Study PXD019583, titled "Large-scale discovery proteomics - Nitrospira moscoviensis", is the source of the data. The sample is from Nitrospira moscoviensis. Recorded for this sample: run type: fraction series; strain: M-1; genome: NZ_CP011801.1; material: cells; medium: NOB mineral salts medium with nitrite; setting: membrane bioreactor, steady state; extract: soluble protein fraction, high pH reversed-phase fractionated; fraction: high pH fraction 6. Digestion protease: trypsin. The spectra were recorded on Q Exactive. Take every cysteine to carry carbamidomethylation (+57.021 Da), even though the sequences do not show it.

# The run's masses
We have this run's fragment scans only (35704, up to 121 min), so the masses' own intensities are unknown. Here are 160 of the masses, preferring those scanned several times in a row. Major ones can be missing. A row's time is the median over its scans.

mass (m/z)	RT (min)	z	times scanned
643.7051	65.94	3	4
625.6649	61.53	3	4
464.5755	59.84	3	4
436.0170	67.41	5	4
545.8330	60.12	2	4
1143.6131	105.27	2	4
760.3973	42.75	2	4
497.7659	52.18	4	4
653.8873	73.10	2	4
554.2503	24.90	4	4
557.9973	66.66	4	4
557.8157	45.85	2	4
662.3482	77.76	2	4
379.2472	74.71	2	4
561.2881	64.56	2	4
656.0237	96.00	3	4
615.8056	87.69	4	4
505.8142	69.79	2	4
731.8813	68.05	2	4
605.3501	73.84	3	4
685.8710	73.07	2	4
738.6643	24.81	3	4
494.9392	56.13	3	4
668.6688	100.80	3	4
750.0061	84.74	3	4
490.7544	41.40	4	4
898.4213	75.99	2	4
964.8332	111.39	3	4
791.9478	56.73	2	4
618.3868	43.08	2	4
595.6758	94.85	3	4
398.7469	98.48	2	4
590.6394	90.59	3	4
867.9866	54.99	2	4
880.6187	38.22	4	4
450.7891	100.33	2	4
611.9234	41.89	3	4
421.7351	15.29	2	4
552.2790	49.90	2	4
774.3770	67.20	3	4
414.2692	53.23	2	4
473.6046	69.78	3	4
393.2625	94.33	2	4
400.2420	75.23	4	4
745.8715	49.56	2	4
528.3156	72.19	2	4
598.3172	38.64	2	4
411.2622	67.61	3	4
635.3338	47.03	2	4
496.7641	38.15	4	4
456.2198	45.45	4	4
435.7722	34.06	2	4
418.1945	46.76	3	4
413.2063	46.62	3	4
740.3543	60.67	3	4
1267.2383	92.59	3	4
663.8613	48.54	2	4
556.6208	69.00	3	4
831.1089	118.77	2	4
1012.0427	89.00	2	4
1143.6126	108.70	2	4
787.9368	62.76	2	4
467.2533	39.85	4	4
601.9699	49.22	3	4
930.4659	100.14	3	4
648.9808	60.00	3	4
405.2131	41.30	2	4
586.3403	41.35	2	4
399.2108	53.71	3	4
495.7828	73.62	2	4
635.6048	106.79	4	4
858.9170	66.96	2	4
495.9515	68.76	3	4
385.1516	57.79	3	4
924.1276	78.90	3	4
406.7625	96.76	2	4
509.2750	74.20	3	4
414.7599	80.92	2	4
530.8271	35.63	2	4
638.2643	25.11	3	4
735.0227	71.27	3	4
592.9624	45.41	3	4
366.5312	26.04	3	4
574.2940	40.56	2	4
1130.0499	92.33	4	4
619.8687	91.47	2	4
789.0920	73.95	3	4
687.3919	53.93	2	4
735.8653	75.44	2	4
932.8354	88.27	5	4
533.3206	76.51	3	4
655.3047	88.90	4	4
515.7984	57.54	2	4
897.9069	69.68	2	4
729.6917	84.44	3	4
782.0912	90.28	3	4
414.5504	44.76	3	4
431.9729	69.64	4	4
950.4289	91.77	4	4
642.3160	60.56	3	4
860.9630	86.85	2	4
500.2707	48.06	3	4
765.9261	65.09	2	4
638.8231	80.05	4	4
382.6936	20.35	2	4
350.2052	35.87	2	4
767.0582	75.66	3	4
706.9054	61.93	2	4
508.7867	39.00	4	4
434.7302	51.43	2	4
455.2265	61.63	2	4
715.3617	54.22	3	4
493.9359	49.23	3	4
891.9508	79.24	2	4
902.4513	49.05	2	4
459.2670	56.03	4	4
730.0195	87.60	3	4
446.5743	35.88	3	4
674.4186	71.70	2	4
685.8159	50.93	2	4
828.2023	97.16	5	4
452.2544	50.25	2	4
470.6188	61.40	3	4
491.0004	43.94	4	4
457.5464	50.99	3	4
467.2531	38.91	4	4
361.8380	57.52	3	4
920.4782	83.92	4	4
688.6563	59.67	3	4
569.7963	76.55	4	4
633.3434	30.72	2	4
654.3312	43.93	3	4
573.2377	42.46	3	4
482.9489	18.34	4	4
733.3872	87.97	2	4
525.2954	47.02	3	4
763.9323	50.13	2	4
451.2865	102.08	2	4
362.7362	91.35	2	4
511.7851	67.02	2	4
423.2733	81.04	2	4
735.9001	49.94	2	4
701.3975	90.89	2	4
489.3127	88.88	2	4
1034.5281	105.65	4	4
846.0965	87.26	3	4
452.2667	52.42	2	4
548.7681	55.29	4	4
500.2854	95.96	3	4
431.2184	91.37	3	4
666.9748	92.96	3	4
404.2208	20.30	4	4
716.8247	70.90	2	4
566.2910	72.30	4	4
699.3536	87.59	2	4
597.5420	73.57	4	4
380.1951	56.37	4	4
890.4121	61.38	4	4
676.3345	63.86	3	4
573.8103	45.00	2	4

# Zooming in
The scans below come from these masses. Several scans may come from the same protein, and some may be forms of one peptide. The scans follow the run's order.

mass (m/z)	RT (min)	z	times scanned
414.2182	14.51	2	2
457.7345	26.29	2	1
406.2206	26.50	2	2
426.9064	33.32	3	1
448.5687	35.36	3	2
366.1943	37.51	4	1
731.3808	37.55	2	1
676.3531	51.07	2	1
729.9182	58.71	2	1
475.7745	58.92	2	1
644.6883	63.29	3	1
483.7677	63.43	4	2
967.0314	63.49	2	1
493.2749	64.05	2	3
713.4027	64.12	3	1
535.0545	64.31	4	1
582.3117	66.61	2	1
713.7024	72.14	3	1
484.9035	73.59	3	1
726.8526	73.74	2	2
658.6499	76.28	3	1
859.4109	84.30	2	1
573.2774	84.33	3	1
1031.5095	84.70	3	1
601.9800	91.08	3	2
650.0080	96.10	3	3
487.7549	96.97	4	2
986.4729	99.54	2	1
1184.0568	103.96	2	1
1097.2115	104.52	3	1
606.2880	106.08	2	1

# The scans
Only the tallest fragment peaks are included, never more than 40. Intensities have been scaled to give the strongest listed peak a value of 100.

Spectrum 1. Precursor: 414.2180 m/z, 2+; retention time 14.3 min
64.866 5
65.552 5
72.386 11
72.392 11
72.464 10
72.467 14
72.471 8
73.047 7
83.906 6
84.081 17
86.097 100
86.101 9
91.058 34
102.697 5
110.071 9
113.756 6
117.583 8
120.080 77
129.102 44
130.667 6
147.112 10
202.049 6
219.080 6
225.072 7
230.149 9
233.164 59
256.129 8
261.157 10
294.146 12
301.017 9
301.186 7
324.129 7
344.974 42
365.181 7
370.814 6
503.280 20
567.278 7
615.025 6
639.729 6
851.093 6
Best candidate: FITTAM[Oxidation]K - 98%
From: Phosphate-specific transport system accessory protein PhoU (phoU, A0A0K2GJG8)
Explained peaks:
- y1, 147.112
- y2, 294.146
- y3, 365.181
- y5, 567.278
- b2, 261.157
- y1-H2O, 129.102
- y2-CH4SO, 230.149
- y3-CH4SO, 301.186
- y5-CH4SO, 503.280
- a2, 233.164
- internal-AM[Oxidation], 219.080
- imm. K-NH3, 84.081
- imm. L/I, 86.097
- imm. F, 120.080

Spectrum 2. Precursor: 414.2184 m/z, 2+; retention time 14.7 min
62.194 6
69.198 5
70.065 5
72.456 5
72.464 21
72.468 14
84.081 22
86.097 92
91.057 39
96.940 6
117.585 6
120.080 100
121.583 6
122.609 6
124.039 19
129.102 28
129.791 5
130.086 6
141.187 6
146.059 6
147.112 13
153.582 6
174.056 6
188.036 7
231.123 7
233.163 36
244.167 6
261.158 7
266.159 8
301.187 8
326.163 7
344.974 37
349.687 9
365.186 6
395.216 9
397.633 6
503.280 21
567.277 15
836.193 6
Same precursor as scan 1 and at about the same time. Shared peaks include scan 1's b2, y1, y3 and y5.
Best candidate: FITTAM[Oxidation]K - 80% / other - 20%
From: Phosphate-specific transport system accessory protein PhoU (phoU, A0A0K2GJG8), if the peptide is right
Explained peaks:
- y1, 147.112
- y3, 365.186
- y5, 567.277
- b2, 261.158
- y1-H2O, 129.102
- y1-NH3, 130.086
- y3-CH4SO, 301.187
- y5-CH4SO, 503.280
- a2, 233.163
- imm. K-NH3, 84.081
- imm. L/I, 86.097
- imm. F, 120.080

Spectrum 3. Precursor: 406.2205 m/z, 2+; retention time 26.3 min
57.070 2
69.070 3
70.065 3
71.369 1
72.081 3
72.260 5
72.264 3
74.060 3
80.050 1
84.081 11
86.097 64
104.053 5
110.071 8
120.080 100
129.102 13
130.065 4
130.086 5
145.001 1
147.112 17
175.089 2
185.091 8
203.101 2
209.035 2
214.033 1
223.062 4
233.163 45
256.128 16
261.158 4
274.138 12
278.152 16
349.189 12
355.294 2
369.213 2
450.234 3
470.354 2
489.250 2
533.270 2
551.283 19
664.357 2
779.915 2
Against scan 1, the neutral mass is about 16.00 Da lighter. Recurring here: that scan's b2 and y1. Moved by the same mass: that scan's y2 to 278.152, y3 to 349.189, y5 to 551.283.
Best candidate: FITTAMK - 99%
From: Phosphate-specific transport system accessory protein PhoU (phoU, A0A0K2GJG8)
Explained peaks:
- y1, 147.112
- y2, 278.152
- y3, 349.189
- y4, 450.234
- y5, 551.283
- b2, 261.158
- y1-H2O, 129.102
- y1-NH3, 130.086
- y5-H2O, 533.270
- a2, 233.163
- internal-TT-H2O, 185.091
- internal-TT, 203.101
- internal-TTA-H2O, 256.128
- internal-TTA, 274.138
- imm. T, 74.060
- imm. K-NH3, 84.081
- imm. L/I, 86.097
- imm. M, 104.053
- imm. F, 120.080

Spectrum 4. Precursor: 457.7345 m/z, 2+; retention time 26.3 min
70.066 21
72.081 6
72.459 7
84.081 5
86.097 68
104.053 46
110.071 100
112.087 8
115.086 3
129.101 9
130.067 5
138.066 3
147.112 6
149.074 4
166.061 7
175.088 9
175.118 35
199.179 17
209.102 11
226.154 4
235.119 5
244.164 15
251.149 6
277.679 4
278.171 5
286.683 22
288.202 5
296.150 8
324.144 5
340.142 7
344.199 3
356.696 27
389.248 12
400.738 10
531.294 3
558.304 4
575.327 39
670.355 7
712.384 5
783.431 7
Best candidate: MAHWTIR - 99%
From: Phosphate-specific transport system accessory protein PhoU (phoU, A0A0K2GJG8)
Explained peaks:
- y1, 175.118
- y2, 288.202
- y3, 389.248
- y4, 575.327
- y5, 712.384
- y5++, 356.696
- b3, 340.142
- y4-NH3, 558.304
- a2, 175.088
- internal-AH, 209.102
- internal-HW-CO, 296.150
- internal-HW, 324.144
- imm. L/I, 86.097
- imm. M, 104.053
- imm. H, 110.071
- imm. R-NH3, 112.087

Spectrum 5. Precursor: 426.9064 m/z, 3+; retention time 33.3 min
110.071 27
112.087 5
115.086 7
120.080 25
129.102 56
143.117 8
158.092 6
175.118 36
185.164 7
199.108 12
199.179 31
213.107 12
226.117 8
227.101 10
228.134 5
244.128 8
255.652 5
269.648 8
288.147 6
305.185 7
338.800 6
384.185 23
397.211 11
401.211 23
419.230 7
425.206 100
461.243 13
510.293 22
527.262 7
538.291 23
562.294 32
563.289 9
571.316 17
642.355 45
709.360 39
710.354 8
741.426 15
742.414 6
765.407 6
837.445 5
Best candidate: RMHIVAGLPER - 99%
From: Putative N-carbamoyl-D-amino acid hydrolase (NITMOv2_3595, A0A0K2GHA1)
Explained peaks:
- y1, 175.118
- y3, 401.211
- y5, 571.316
- y6, 642.355
- y7, 741.426
- b2, 288.147
- b3, 425.206
- b3++, 213.107
- b4, 538.291
- b4++, 269.648
- b7, 765.407
- y1-NH3, 158.092
- y3-NH3, 384.185
- a3, 397.211
- a4, 510.293
- internal-PE-CO, 199.108
- internal-PE, 227.101
- internal-VAG, 228.134
- imm. H, 110.071
- imm. R-NH3, 112.087

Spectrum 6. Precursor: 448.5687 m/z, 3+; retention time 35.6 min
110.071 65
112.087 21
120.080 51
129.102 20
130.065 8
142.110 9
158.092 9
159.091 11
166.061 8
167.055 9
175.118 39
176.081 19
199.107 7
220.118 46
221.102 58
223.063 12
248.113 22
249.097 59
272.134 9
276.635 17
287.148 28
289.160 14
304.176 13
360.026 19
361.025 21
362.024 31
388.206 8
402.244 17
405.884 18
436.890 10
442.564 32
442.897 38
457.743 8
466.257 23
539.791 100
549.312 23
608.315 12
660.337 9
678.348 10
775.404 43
Best candidate: QHFRPEFLNR - 99%
From: Chaperone protein ClpB (clpB, A0A0K2GCG7)
Explained peaks:
- y1, 175.118
- y2, 289.160
- y3, 402.244
- y4, 549.312
- y5, 678.348
- y6, 775.404
- y6++, 388.206
- y7++, 466.257
- y8++, 539.791
- y9++, 608.315
- y9+++, 405.884
- y1-NH3, 158.092
- y2-NH3, 272.134
- y5-H2O, 660.337
- y7-NH3++, 457.743
- b2-H2O, 248.113
- b2-NH3, 249.097
- b4-NH3++, 276.635
- prec-H2O+++, 442.564
- prec-NH3+++, 442.897
- internal-FR, 304.176
- imm. H, 110.071
- imm. R-NH3, 112.087
- imm. F, 120.080

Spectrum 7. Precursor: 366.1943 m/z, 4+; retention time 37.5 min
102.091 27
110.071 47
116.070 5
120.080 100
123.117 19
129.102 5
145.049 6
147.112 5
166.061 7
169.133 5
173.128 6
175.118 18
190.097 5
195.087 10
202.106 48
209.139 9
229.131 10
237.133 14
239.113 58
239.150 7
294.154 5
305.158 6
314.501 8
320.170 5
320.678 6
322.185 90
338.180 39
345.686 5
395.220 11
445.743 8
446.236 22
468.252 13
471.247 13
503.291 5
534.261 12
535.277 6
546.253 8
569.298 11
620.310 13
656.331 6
Best candidate: THVFSTVRPDFR - 99%
From: UDP-2,3-diacylglucosamine pyrophosphatase (NITMOv2_3535, A0A0K2GH48)
Explained peaks:
- y1, 175.118
- y2, 322.185
- y4, 534.261
- y5++, 345.686
- y6++, 395.220
- y7++, 445.743
- b2, 239.113
- b3, 338.180
- y2-NH3, 305.158
- b3-H2O, 320.170
- internal-HV-CO, 209.139
- internal-HV, 237.133
- internal-VRPD, 468.252
- imm. H, 110.071
- imm. F, 120.080

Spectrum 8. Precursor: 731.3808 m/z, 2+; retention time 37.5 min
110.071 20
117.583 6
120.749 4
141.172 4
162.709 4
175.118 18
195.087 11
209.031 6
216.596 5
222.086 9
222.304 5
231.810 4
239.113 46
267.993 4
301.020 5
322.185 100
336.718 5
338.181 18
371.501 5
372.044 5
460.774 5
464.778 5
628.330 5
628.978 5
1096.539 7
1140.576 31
Same neutral mass as scan 7, in a different charge state and at about the same time. The peaks in common include scan 7's b2, b3, y1 and y2.
Best candidate: THVFSTVRPDFR - 90%
From: UDP-2,3-diacylglucosamine pyrophosphatase (NITMOv2_3535, A0A0K2GH48)
Explained peaks:
- y1, 175.118
- y2, 322.185
- b2, 239.113
- b3, 338.181
- b10, 1140.576
- imm. H, 110.071

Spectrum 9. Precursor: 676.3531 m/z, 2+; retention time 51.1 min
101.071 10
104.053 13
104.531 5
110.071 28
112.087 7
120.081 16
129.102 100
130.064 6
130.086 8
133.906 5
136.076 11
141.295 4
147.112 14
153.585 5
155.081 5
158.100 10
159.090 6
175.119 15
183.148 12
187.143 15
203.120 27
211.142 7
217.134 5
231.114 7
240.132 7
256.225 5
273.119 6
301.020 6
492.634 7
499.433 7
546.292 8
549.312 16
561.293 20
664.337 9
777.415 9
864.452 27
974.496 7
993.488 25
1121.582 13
Best candidate: MVKESLDAFVGR - 99%
From: Phosphate-specific transport system accessory protein PhoU (phoU, A0A0K2GJG8)
Explained peaks:
- y1, 175.119
- y5, 549.312
- y6, 664.337
- y7, 777.415
- y8, 864.452
- y9, 993.488
- y10, 1121.582
- y10++, 561.293
- b2, 231.114
- a2, 203.120
- imm. M, 104.053
- imm. R-NH3, 112.087
- imm. F, 120.081

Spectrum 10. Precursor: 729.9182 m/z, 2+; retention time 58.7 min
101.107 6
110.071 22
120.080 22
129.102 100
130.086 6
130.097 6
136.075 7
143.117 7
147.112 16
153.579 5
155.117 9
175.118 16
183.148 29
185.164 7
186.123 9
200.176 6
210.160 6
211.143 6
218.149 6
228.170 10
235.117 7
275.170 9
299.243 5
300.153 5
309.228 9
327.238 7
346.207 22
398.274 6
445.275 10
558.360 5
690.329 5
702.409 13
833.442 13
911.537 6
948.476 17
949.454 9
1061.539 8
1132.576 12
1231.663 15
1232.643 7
Best candidate: KVVALDMGSLVAGAK - 99%
From: Chaperone protein ClpB (clpB, A0A0K2GCG7)
Explained peaks:
- y1, 147.112
- y2, 218.149
- y3, 275.170
- y4, 346.207
- y5, 445.275
- y6, 558.360
- y8, 702.409
- y10, 948.476
- y13, 1231.663
- b2, 228.170
- b3, 327.238
- b4, 398.274
- y1-H2O, 129.102
- y1-NH3, 130.086
- b2-H2O, 210.160
- b2-NH3, 211.143
- b3-H2O, 309.228
- a1, 101.107
- a2, 200.176
- a3, 299.243
- internal-ALD, 300.153

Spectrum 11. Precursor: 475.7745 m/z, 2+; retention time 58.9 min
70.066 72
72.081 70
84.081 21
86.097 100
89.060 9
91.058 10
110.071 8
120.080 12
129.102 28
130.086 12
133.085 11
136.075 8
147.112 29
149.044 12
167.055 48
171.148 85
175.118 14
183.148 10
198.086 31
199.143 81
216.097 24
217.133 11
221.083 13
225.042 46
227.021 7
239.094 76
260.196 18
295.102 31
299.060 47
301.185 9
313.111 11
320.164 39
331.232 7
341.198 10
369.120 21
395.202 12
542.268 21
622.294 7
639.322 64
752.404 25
Best candidate: VVLPFGYR - 99%
From: IrrE N-terminal-like domain-containing protein (NITMOv2_4414, A0A0K2GIU4)
Explained peaks:
- y1, 175.118
- y3, 395.202
- y4, 542.268
- y5, 639.322
- y5++, 320.164
- y6, 752.404
- b2, 199.143
- y5-NH3, 622.294
- a2, 171.148
- imm. P, 70.066
- imm. V, 72.081
- imm. L/I, 86.097
- imm. F, 120.080
- imm. Y, 136.075

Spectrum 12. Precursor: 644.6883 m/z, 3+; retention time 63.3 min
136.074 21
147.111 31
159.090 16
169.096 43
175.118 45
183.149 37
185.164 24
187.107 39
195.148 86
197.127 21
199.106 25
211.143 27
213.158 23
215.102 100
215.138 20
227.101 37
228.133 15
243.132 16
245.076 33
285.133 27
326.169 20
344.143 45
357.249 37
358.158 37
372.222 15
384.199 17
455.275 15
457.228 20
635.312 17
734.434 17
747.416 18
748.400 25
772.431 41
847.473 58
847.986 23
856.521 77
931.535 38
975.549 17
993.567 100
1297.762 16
Best candidate: VDEIVVFHPLGTEHLVK - 90%
From: Chaperone protein ClpB (clpB, A0A0K2GCG7)
Explained peaks:
- y1, 147.111
- y9, 993.567
- b2, 215.102
- b3, 344.143
- b4, 457.228
- y9-H2O, 975.549
- a2, 187.107
- internal-DEI, 358.158
- internal-VFH, 384.199
- internal-PLGTEH, 635.312

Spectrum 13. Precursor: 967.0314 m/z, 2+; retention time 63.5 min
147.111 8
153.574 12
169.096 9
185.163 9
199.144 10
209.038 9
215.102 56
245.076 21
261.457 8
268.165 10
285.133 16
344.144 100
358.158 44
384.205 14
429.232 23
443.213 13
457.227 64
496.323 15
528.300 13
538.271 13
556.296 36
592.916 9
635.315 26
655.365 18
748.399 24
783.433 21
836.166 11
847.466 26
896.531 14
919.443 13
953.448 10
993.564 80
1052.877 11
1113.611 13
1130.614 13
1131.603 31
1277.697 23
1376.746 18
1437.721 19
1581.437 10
Best candidate: VDEIVVFHPLGTEHLVK with an M+1 precursor - 99%
From: Chaperone protein ClpB (clpB, A0A0K2GCG7)
Explained peaks:
- y1, 147.111
- y4, 496.323
- y7, 783.433
- y9, 993.564
- y10, 1130.614
- y11, 1277.697
- b2, 215.102
- b3, 344.144
- b4, 457.227
- b5, 556.296
- b6, 655.365
- y10-NH3, 1113.611
- b10-H2O, 1131.603
- a4, 429.232
- a5, 528.300
- internal-VV, 199.144
- internal-DE, 245.076
- internal-PLG, 268.165
- internal-FH, 285.133
- internal-DEI, 358.158
- internal-VFH, 384.205
- internal-PLGTEH, 635.315

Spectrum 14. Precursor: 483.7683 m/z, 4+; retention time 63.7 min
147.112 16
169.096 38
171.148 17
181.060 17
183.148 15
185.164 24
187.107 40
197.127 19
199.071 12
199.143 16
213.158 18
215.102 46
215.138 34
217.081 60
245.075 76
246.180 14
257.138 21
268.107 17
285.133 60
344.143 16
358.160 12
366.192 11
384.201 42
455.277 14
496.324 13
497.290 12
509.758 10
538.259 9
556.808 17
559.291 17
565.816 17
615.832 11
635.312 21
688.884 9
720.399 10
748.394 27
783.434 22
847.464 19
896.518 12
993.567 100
The same neutral mass as scan 12, at another charge and at about the same time. The peaks in common include that scan's b2, b3, y1 and y9.
Best candidate: VDEIVVFHPLGTEHLVK - 99%
From: Chaperone protein ClpB (clpB, A0A0K2GCG7)
Explained peaks:
- y1, 147.112
- y2, 246.180
- y4, 496.324
- y7, 783.434
- y8, 896.518
- y9, 993.567
- y9++, 497.290
- y10++, 565.816
- y12++, 688.884
- b2, 215.102
- b3, 344.143
- y10-H2O++, 556.808
- a2, 187.107
- internal-DEI, 358.160
- internal-VFH, 384.201
- internal-PLGTEH, 635.312

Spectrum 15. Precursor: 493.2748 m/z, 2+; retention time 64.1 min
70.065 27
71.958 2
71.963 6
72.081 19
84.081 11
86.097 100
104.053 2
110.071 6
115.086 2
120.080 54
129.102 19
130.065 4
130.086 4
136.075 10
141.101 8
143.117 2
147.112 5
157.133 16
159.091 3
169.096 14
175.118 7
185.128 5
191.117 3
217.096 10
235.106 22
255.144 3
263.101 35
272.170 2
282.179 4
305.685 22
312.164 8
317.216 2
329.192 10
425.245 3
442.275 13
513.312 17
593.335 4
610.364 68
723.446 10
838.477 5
Best candidate: FDLPAIGPR - 99%
From: UDP-2,3-diacylglucosamine pyrophosphatase (NITMOv2_3535, A0A0K2GH48)
Explained peaks:
- y1, 175.118
- y2, 272.170
- y3, 329.192
- y4, 442.275
- y5, 513.312
- y6, 610.364
- y6++, 305.685
- y7, 723.446
- y8, 838.477
- b2, 263.101
- y2-NH3, 255.144
- y3-NH3, 312.164
- y4-NH3, 425.245
- y6-NH3, 593.335
- a2, 235.106
- internal-PA-CO, 141.101
- internal-AI-CO, 157.133
- internal-PA, 169.096
- internal-AI, 185.128
- internal-LPA, 282.179
- imm. P, 70.065
- imm. L/I, 86.097
- imm. F, 120.080

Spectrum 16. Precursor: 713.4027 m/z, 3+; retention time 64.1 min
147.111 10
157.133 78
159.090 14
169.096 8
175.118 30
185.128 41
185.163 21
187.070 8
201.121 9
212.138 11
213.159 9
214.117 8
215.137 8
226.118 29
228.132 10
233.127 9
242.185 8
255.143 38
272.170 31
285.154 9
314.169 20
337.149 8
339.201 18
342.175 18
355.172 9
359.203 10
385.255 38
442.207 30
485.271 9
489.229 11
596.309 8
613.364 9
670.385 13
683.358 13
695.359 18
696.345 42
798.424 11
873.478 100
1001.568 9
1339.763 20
Best candidate: AIELNKEPQLKPYIDIPR with an M+1 precursor - 99%
From: Phosphate-specific transport system accessory protein PhoU (phoU, A0A0K2GJG8)
Explained peaks:
- y1, 175.118
- y2, 272.170
- y3, 385.255
- y5, 613.364
- y7, 873.478
- y8, 1001.568
- y11, 1339.763
- y11++, 670.385
- b2, 185.128
- b3, 314.169
- b7, 798.424
- y2-NH3, 255.143
- a2, 157.133
- internal-PQ, 226.118
- internal-LN, 228.132
- internal-LK, 242.185
- internal-PQL, 339.201
- internal-ELNK, 485.271
- internal-PYID, 489.229

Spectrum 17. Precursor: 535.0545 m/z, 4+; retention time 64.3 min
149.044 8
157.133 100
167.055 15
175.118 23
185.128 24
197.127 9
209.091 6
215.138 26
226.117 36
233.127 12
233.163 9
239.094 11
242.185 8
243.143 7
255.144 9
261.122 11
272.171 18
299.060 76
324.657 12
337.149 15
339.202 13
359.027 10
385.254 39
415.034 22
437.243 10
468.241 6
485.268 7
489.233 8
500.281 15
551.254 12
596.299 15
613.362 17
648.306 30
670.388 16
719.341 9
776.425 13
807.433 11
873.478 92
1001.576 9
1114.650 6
Best candidate: AIELNKEPQLKPYIDIPR - 99%
From: Phosphate-specific transport system accessory protein PhoU (phoU, A0A0K2GJG8)
Explained peaks:
- y1, 175.118
- y2, 272.171
- y3, 385.254
- y4, 500.281
- y5, 613.362
- y6, 776.425
- y7, 873.478
- y7++, 437.243
- y8, 1001.576
- y9, 1114.650
- y11++, 670.388
- b2, 185.128
- y2-NH3, 255.144
- a2, 157.133
- internal-PQ, 226.117
- internal-PY-CO, 233.127
- internal-LK, 242.185
- internal-NK, 243.143
- internal-PY, 261.122
- internal-PQL, 339.202
- internal-EPQL, 468.241
- internal-ELNK, 485.268
- internal-PYID, 489.233

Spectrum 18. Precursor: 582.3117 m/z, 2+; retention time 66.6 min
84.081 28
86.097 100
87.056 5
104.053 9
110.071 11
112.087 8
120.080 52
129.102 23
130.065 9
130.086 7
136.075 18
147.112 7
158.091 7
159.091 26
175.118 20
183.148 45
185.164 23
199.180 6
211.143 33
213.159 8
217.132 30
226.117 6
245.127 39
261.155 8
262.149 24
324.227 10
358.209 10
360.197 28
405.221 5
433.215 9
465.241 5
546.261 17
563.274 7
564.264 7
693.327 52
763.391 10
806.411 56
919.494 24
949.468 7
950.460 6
Best candidate: FPIIFADNAR - 99%
From: UDP-2,3-diacylglucosamine pyrophosphatase (NITMOv2_3535, A0A0K2GH48)
Explained peaks:
- y1, 175.118
- y3, 360.197
- y5, 546.261
- y6, 693.327
- y7, 806.411
- y8, 919.494
- b2, 245.127
- b3, 358.209
- y1-NH3, 158.091
- a2, 217.132
- internal-PI-CO, 183.148
- internal-PI, 211.143
- internal-PII, 324.227
- imm. L/I, 86.097
- imm. N, 87.056
- imm. R-NH3, 112.087
- imm. F, 120.080

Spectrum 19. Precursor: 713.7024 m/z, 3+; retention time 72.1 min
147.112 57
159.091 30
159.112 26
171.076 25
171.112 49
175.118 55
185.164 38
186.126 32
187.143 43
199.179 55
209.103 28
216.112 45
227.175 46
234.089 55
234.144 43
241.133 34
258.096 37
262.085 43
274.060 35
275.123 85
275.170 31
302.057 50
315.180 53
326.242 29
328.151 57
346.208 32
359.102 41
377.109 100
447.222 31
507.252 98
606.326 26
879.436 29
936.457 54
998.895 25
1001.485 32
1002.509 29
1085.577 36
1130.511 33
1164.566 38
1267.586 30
Best candidate: LGLFVTAVAHEGETEPELAR - 90%
From: UDP-2,3-diacylglucosamine pyrophosphatase (NITMOv2_3535, A0A0K2GH48)
Explained peaks:
- y1, 175.118
- y9, 1001.485
- y11, 1267.586
- b2, 171.112

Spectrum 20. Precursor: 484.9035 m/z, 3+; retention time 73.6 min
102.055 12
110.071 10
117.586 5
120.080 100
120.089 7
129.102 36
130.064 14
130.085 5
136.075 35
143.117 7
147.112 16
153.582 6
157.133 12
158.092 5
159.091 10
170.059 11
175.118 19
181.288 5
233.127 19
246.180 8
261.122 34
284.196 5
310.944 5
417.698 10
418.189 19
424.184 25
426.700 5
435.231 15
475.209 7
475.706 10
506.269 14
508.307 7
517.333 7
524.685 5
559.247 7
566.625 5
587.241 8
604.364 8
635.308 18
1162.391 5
Best candidate: PYYYFDSSALVK - 99%
From: PIN domain-containing protein (NITMOv2_3173, A0A0K2GG26)
Explained peaks:
- y1, 147.112
- y2, 246.180
- y5, 517.333
- y6, 604.364
- b2, 261.122
- b3, 424.184
- b4, 587.241
- y1-H2O, 129.102
- y1-NH3, 130.085
- a2, 233.127
- internal-ALV, 284.196
- imm. F, 120.080
- imm. Y, 136.075

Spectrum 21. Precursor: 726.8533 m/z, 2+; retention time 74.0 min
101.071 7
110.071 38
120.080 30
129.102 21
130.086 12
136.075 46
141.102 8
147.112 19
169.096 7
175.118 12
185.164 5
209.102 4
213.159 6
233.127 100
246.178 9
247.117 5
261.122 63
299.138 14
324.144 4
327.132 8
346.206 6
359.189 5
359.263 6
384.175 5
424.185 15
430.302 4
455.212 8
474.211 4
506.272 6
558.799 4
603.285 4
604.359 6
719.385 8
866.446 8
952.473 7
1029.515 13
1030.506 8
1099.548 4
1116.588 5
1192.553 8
Same neutral mass as scan 20, in a different charge state and at about the same time. Recurring here: scan 20's b2, b3, y1, y2 and y6.
Best candidate: PYYYFDSSALVK - 99%
From: PIN domain-containing protein (NITMOv2_3173, A0A0K2GG26)
Explained peaks:
- y1, 147.112
- y2, 246.178
- y3, 359.263
- y4, 430.302
- y6, 604.359
- y7, 719.385
- y8, 866.446
- y9, 1029.515
- b2, 261.122
- b3, 424.185
- y1-H2O, 129.102
- y1-NH3, 130.086
- a2, 233.127
- internal-LV-CO, 185.164
- internal-LV, 213.159
- internal-YY-CO, 299.138
- internal-YY, 327.132
- internal-SSAL, 359.189
- imm. F, 120.080
- imm. Y, 136.075

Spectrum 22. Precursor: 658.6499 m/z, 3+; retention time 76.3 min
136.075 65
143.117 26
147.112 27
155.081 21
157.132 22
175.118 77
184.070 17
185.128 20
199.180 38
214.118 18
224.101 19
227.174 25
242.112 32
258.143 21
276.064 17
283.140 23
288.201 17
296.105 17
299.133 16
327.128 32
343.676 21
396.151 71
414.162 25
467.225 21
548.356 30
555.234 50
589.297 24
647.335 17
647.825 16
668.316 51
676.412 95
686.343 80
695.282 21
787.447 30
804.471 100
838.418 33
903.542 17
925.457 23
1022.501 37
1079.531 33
Best candidate: CYNSAVVVGPSGLLGCYR with an M+2 precursor - 90%
From: Putative N-carbamoyl-D-amino acid hydrolase (NITMOv2_3595, A0A0K2GHA1)
Explained peaks:
- y1, 175.118
- y4, 555.234
- y5, 668.316
- y7, 838.418
- y8, 925.457
- y9, 1022.501
- y10, 1079.531
- b6, 695.282
- a2, 296.105
- internal-GPS-H2O, 224.101
- internal-GPS, 242.112
- internal-SAV, 258.143
- internal-GPSG, 299.133
- imm. Y, 136.075

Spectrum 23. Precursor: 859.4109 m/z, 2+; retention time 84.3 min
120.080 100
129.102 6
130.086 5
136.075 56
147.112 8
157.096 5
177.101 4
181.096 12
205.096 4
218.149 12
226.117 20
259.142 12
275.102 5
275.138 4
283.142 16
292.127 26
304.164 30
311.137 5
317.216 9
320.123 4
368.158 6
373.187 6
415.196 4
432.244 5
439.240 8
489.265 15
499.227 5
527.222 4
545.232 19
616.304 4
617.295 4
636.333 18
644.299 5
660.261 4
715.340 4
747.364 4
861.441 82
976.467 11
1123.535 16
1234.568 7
Best candidate: VGFYQFDPQFGDVAK - 99%
From: Putative N-carbamoyl-D-amino acid hydrolase (NITMOv2_3595, A0A0K2GHA1)
Explained peaks:
- y1, 147.112
- y2, 218.149
- y3, 317.216
- y4, 432.244
- y5, 489.265
- y6, 636.333
- y8, 861.441
- y9, 976.467
- y10, 1123.535
- b2, 157.096
- b3, 304.164
- y1-NH3, 130.086
- y7-NH3, 747.364
- y11-NH3, 1234.568
- y11-H2O++, 617.295
- a2, 129.102
- internal-GF-CO, 177.101
- internal-GF, 205.096
- internal-PQ, 226.117
- internal-FY-CO, 283.142
- internal-YQ, 292.127
- internal-FY, 311.137
- internal-FGD, 320.123
- internal-GFY, 368.158
- internal-PQF, 373.187
- internal-PQFGD, 545.232
- internal-PQFGDV, 644.299
- imm. F, 120.080
- imm. Y, 136.075

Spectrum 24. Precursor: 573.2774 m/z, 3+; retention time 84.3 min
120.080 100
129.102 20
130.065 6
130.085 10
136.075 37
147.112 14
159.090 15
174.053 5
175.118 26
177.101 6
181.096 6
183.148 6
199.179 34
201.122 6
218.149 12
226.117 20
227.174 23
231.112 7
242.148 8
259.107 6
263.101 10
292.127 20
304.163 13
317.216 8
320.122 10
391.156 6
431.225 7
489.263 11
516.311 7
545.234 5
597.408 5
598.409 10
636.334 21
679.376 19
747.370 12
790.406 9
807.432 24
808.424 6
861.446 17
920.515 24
Same neutral mass as scan 23, at another charge and at about the same time. The peaks in common include scan 23's b3, y1, y2, y3, y5, y6 and y8.
Best candidate: VGFYQFDPQFGDVAK - 99%
From: Putative N-carbamoyl-D-amino acid hydrolase (NITMOv2_3595, A0A0K2GHA1)
Explained peaks:
- y1, 147.112
- y2, 218.149
- y3, 317.216
- y5, 489.263
- y6, 636.334
- y8, 861.446
- y8++, 431.225
- b3, 304.163
- y1-NH3, 130.085
- y2-NH3, 201.122
- y7-NH3, 747.370
- a2, 129.102
- internal-PQ, 226.117
- internal-FD, 263.101
- internal-YQ, 292.127
- internal-FGD, 320.122
- internal-QFD, 391.156
- internal-PQFGD, 545.234
- imm. F, 120.080
- imm. Y, 136.075
Apparently also in the isolation window: LLIQYLIDR, 2+, precursor 573.85. Ions: y1 175.118, b2 227.174, y4 516.311, y5 679.376, y6 807.432, y7 920.515

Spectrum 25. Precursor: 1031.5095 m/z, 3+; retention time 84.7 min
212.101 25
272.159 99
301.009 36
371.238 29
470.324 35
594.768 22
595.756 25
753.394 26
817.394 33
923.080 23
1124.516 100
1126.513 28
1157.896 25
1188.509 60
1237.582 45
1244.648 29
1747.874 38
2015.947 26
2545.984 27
Best candidate: SLALQGADILCHPSNLVLPNCPDSM[Oxidation]PVR with an M+2 precursor - 60% / other - 40%
From: Putative N-carbamoyl-D-amino acid hydrolase (NITMOv2_3595, A0A0K2GHA1), if the peptide is right
Explained peaks:
- y3, 371.238
- y7, 817.394
- y10, 1188.509
- y10++, 594.768
- b3, 272.159
- y10-CH4SO, 1124.516
- y16-CH4SO, 1747.874

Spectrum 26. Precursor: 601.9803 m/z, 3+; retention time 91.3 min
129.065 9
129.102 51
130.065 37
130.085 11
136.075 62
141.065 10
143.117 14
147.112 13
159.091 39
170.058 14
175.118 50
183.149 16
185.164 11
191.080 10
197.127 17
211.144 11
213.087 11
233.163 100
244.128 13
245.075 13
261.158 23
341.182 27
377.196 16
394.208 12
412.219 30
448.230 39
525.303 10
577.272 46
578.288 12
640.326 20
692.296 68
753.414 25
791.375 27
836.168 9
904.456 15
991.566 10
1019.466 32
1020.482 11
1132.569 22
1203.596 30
Best candidate: FLPDKAIDLVDEAMAR - 99%
From: Chaperone protein ClpB (clpB, A0A0K2GCG7)
Explained peaks:
- y1, 175.118
- y3, 377.196
- y4, 448.230
- y5, 577.272
- y6, 692.296
- y7, 791.375
- y8, 904.456
- y9, 1019.466
- y10, 1132.569
- y11, 1203.596
- b2, 261.158
- a2, 233.163
- internal-LP-CO, 183.149
- internal-LP, 211.144
- internal-PD, 213.087
- internal-DK, 244.128
- internal-DE, 245.075
- internal-PDK, 341.182
- internal-PDKA, 412.219
- internal-PDKAI, 525.303
- internal-PDKAID, 640.326

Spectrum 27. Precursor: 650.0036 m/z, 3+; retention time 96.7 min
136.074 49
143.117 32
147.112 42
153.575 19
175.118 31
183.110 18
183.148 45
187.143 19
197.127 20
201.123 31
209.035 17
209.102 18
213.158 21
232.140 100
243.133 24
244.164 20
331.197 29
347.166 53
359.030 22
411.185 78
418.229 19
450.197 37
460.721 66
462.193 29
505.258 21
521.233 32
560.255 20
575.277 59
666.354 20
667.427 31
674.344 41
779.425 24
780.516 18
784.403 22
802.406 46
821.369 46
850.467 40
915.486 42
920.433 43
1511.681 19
Best candidate: AHHDVFNVLLQVLDDGR - 99%
From: Chaperone protein ClpB (clpB, A0A0K2GCG7)
Explained peaks:
- y1, 175.118
- y2, 232.140
- y3, 347.166
- y4, 462.193
- y5, 575.277
- y6, 674.344
- y7, 802.406
- y8, 915.486
- b2, 209.102
- b5, 560.255
- b7, 821.369
- b7++, 411.185
- b8, 920.433
- b8++, 460.721
- internal-VL, 213.158

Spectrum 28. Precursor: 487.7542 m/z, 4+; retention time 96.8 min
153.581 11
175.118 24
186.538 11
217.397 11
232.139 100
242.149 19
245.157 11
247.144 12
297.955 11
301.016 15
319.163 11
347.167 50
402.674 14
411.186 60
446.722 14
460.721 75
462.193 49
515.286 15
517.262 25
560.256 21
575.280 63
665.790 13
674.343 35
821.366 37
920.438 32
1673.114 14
The same neutral mass as scan 27, in a different charge state and at about the same time. Shared peaks include scan 27's b8, b8++, y1, y2, y3, y4, y5 and y6.
Best candidate: AHHDVFNVLLQVLDDGR - 99%
From: Chaperone protein ClpB (clpB, A0A0K2GCG7)
Explained peaks:
- y1, 175.118
- y2, 232.139
- y3, 347.167
- y4, 462.193
- y5, 575.280
- y6, 674.343
- b5, 560.256
- b7, 821.366
- b7++, 411.186
- b8, 920.438
- b8++, 460.721
- b9++, 517.262
- b7-NH3++, 402.674
- internal-LQ, 242.149
- internal-VF, 247.144

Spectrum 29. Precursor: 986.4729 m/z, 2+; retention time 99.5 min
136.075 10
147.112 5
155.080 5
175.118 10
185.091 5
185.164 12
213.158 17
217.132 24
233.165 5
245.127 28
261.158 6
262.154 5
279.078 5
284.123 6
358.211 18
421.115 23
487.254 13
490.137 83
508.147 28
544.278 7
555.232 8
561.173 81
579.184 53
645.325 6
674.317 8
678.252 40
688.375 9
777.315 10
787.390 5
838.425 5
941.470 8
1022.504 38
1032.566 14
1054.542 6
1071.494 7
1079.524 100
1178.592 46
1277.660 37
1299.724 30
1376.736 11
Best candidate: CYNSAVVVGPSGLLGCYR - 90%
From: Putative N-carbamoyl-D-amino acid hydrolase (NITMOv2_3595, A0A0K2GHA1)
Explained peaks:
- y1, 175.118
- y4, 555.232
- y7, 838.425
- y9, 1022.504
- y10, 1079.524
- y11, 1178.592
- y12, 1277.660
- y13, 1376.736
- b3-NH3, 421.115
- b4-NH3, 508.147
- b5-NH3, 579.184
- b6-NH3, 678.252
- b7-NH3, 777.315
- internal-GP, 155.080
- internal-PS, 185.091
- imm. Y, 136.075
Apparently also in the isolation window: GEPFLEPGLPESFNVLVK, 2+, precursor 986.52. Ions: y1 147.112, b3 284.123, b5 544.278, y9 1032.566, y12 1299.724

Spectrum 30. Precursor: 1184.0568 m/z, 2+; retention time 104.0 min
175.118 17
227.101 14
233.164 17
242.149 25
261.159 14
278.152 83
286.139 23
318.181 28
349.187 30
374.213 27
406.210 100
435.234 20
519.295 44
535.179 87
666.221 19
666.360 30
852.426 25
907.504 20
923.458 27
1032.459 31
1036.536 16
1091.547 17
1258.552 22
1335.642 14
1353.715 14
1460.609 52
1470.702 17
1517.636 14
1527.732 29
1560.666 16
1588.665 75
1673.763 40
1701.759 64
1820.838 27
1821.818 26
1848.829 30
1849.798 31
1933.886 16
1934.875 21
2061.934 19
Best candidate: none found

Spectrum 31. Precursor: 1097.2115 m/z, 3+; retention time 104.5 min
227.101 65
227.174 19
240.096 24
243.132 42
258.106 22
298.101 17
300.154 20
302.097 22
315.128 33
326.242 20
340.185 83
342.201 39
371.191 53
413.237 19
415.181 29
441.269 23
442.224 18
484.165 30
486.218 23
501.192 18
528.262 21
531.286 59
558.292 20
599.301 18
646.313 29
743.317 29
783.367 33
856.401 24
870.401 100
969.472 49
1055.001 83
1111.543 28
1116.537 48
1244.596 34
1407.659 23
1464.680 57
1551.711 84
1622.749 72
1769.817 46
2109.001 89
Best candidate: LEQADADLIVLPELFASGYQFVSHDEVQR - 99%
From: Putative N-carbamoyl-D-amino acid hydrolase (NITMOv2_3595, A0A0K2GHA1)
Explained peaks:
- y4, 531.286
- y5, 646.313
- y6, 783.367
- y7, 870.401
- y9, 1116.537
- y10, 1244.596
- y11, 1407.659
- y12, 1464.680
- y13, 1551.711
- y14, 1622.749
- y15, 1769.817
- y18, 2109.001
- y18++, 1055.001
- y19++, 1111.543
- b2, 243.132
- b3, 371.191
- b4, 442.224
- b7, 743.317
- b8, 856.401
- internal-PE, 227.101
- internal-LI, 227.174
- internal-EQ-H2O, 240.096
- internal-EQ, 258.106
- internal-ADL, 300.154
- internal-DAD, 302.097
- internal-QAD, 315.128
- internal-LIV, 326.242
- internal-LPE, 340.185
- internal-DLI, 342.201
- internal-ADLI, 413.237
- internal-DADL, 415.181
- internal-DLIV, 441.269
- internal-PELFA, 558.292

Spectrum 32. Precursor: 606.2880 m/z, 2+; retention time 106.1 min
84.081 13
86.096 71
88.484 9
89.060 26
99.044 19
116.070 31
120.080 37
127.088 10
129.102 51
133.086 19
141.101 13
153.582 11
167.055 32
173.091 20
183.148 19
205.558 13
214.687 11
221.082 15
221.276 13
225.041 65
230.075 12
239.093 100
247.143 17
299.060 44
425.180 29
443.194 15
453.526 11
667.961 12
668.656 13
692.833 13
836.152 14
Best candidate: KYEEEVVCR - 60% / other - 40%
Explained peaks:
- imm. K-NH3, 84.081

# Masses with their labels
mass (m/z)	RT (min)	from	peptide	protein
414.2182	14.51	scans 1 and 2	FITTAM[Oxidation]K	phoU
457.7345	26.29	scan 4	MAHWTIR	phoU
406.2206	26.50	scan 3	FITTAMK	phoU
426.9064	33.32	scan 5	RMHIVAGLPER	Putative N-carbamoyl-D-amino acid hydrolase (A0A0K2GHA1)
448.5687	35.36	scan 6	QHFRPEFLNR	clpB
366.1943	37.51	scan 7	THVFSTVRPDFR	UDP-2,3-diacylglucosamine pyrophosphatase (A0A0K2GH48)
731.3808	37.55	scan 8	THVFSTVRPDFR	UDP-2,3-diacylglucosamine pyrophosphatase (A0A0K2GH48)
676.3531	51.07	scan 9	MVKESLDAFVGR	phoU
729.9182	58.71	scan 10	KVVALDMGSLVAGAK	clpB
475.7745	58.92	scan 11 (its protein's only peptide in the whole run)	VVLPFGYR	IrrE N-terminal-like domain-containing protein (A0A0K2GIU4) (rests on one peptide)
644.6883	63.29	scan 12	VDEIVVFHPLGTEHLVK	clpB
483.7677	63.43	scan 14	VDEIVVFHPLGTEHLVK	clpB
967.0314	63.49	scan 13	VDEIVVFHPLGTEHLVK with an M+1 precursor	clpB
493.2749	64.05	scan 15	FDLPAIGPR	UDP-2,3-diacylglucosamine pyrophosphatase (A0A0K2GH48)
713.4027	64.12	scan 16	AIELNKEPQLKPYIDIPR with an M+1 precursor	phoU
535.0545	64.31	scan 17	AIELNKEPQLKPYIDIPR	phoU
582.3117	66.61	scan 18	FPIIFADNAR	UDP-2,3-diacylglucosamine pyrophosphatase (A0A0K2GH48)
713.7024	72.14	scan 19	LGLFVTAVAHEGETEPELAR	UDP-2,3-diacylglucosamine pyrophosphatase (A0A0K2GH48)
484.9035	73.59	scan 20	PYYYFDSSALVK	PIN domain-containing protein (A0A0K2GG26)
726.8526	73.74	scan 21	PYYYFDSSALVK	PIN domain-containing protein (A0A0K2GG26)
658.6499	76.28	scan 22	CYNSAVVVGPSGLLGCYR with an M+2 precursor	Putative N-carbamoyl-D-amino acid hydrolase (A0A0K2GHA1)
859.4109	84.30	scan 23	VGFYQFDPQFGDVAK	Putative N-carbamoyl-D-amino acid hydrolase (A0A0K2GHA1)
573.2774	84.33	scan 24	VGFYQFDPQFGDVAK	Putative N-carbamoyl-D-amino acid hydrolase (A0A0K2GHA1)
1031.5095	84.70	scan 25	SLALQGADILCHPSNLVLPNCPDSM[Oxidation]PVR with an M+2 precursor (uncertain)	Putative N-carbamoyl-D-amino acid hydrolase (A0A0K2GHA1), if the peptide is right
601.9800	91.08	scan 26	FLPDKAIDLVDEAMAR	clpB
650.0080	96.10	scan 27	AHHDVFNVLLQVLDDGR	clpB
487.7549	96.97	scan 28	AHHDVFNVLLQVLDDGR	clpB
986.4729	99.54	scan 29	CYNSAVVVGPSGLLGCYR	Putative N-carbamoyl-D-amino acid hydrolase (A0A0K2GHA1)
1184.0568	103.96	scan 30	unknown	-
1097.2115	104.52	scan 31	LEQADADLIVLPELFASGYQFVSHDEVQR	Putative N-carbamoyl-D-amino acid hydrolase (A0A0K2GHA1)
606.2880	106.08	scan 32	KYEEEVVCR (uncertain)	-

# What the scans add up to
- Scans 1, 3, 4, 9, 16 and 17: 4 peptides of Phosphate-specific transport system accessory protein PhoU (phoU, A0A0K2GJG8). These scans cover residues 79-85 and 104-140 of its 230 residues. Scan 2 may belong here too.
- Scans 5, 22, 23, 24, 29 and 31: 4 peptides of Putative N-carbamoyl-D-amino acid hydrolase (NITMOv2_3595, A0A0K2GHA1). These scans cover residues 3-17, 26-54, 76-86 and 91-108 of its 263 residues. Scan 25 may belong here too.
- Scans 6, 10, 12, 13, 14, 26, 27 and 28: 5 peptides of Chaperone protein ClpB (clpB, A0A0K2GCG7). These scans cover residues 235-249, 384-399, 685-701 and 751-777 of its 865 residues.
- Scans 7, 8, 15, 18 and 19: 4 peptides of UDP-2,3-diacylglucosamine pyrophosphatase (NITMOv2_3535, A0A0K2GH48). These scans cover residues 20-29, 31-50, 87-98 and 223-231 of its 280 residues.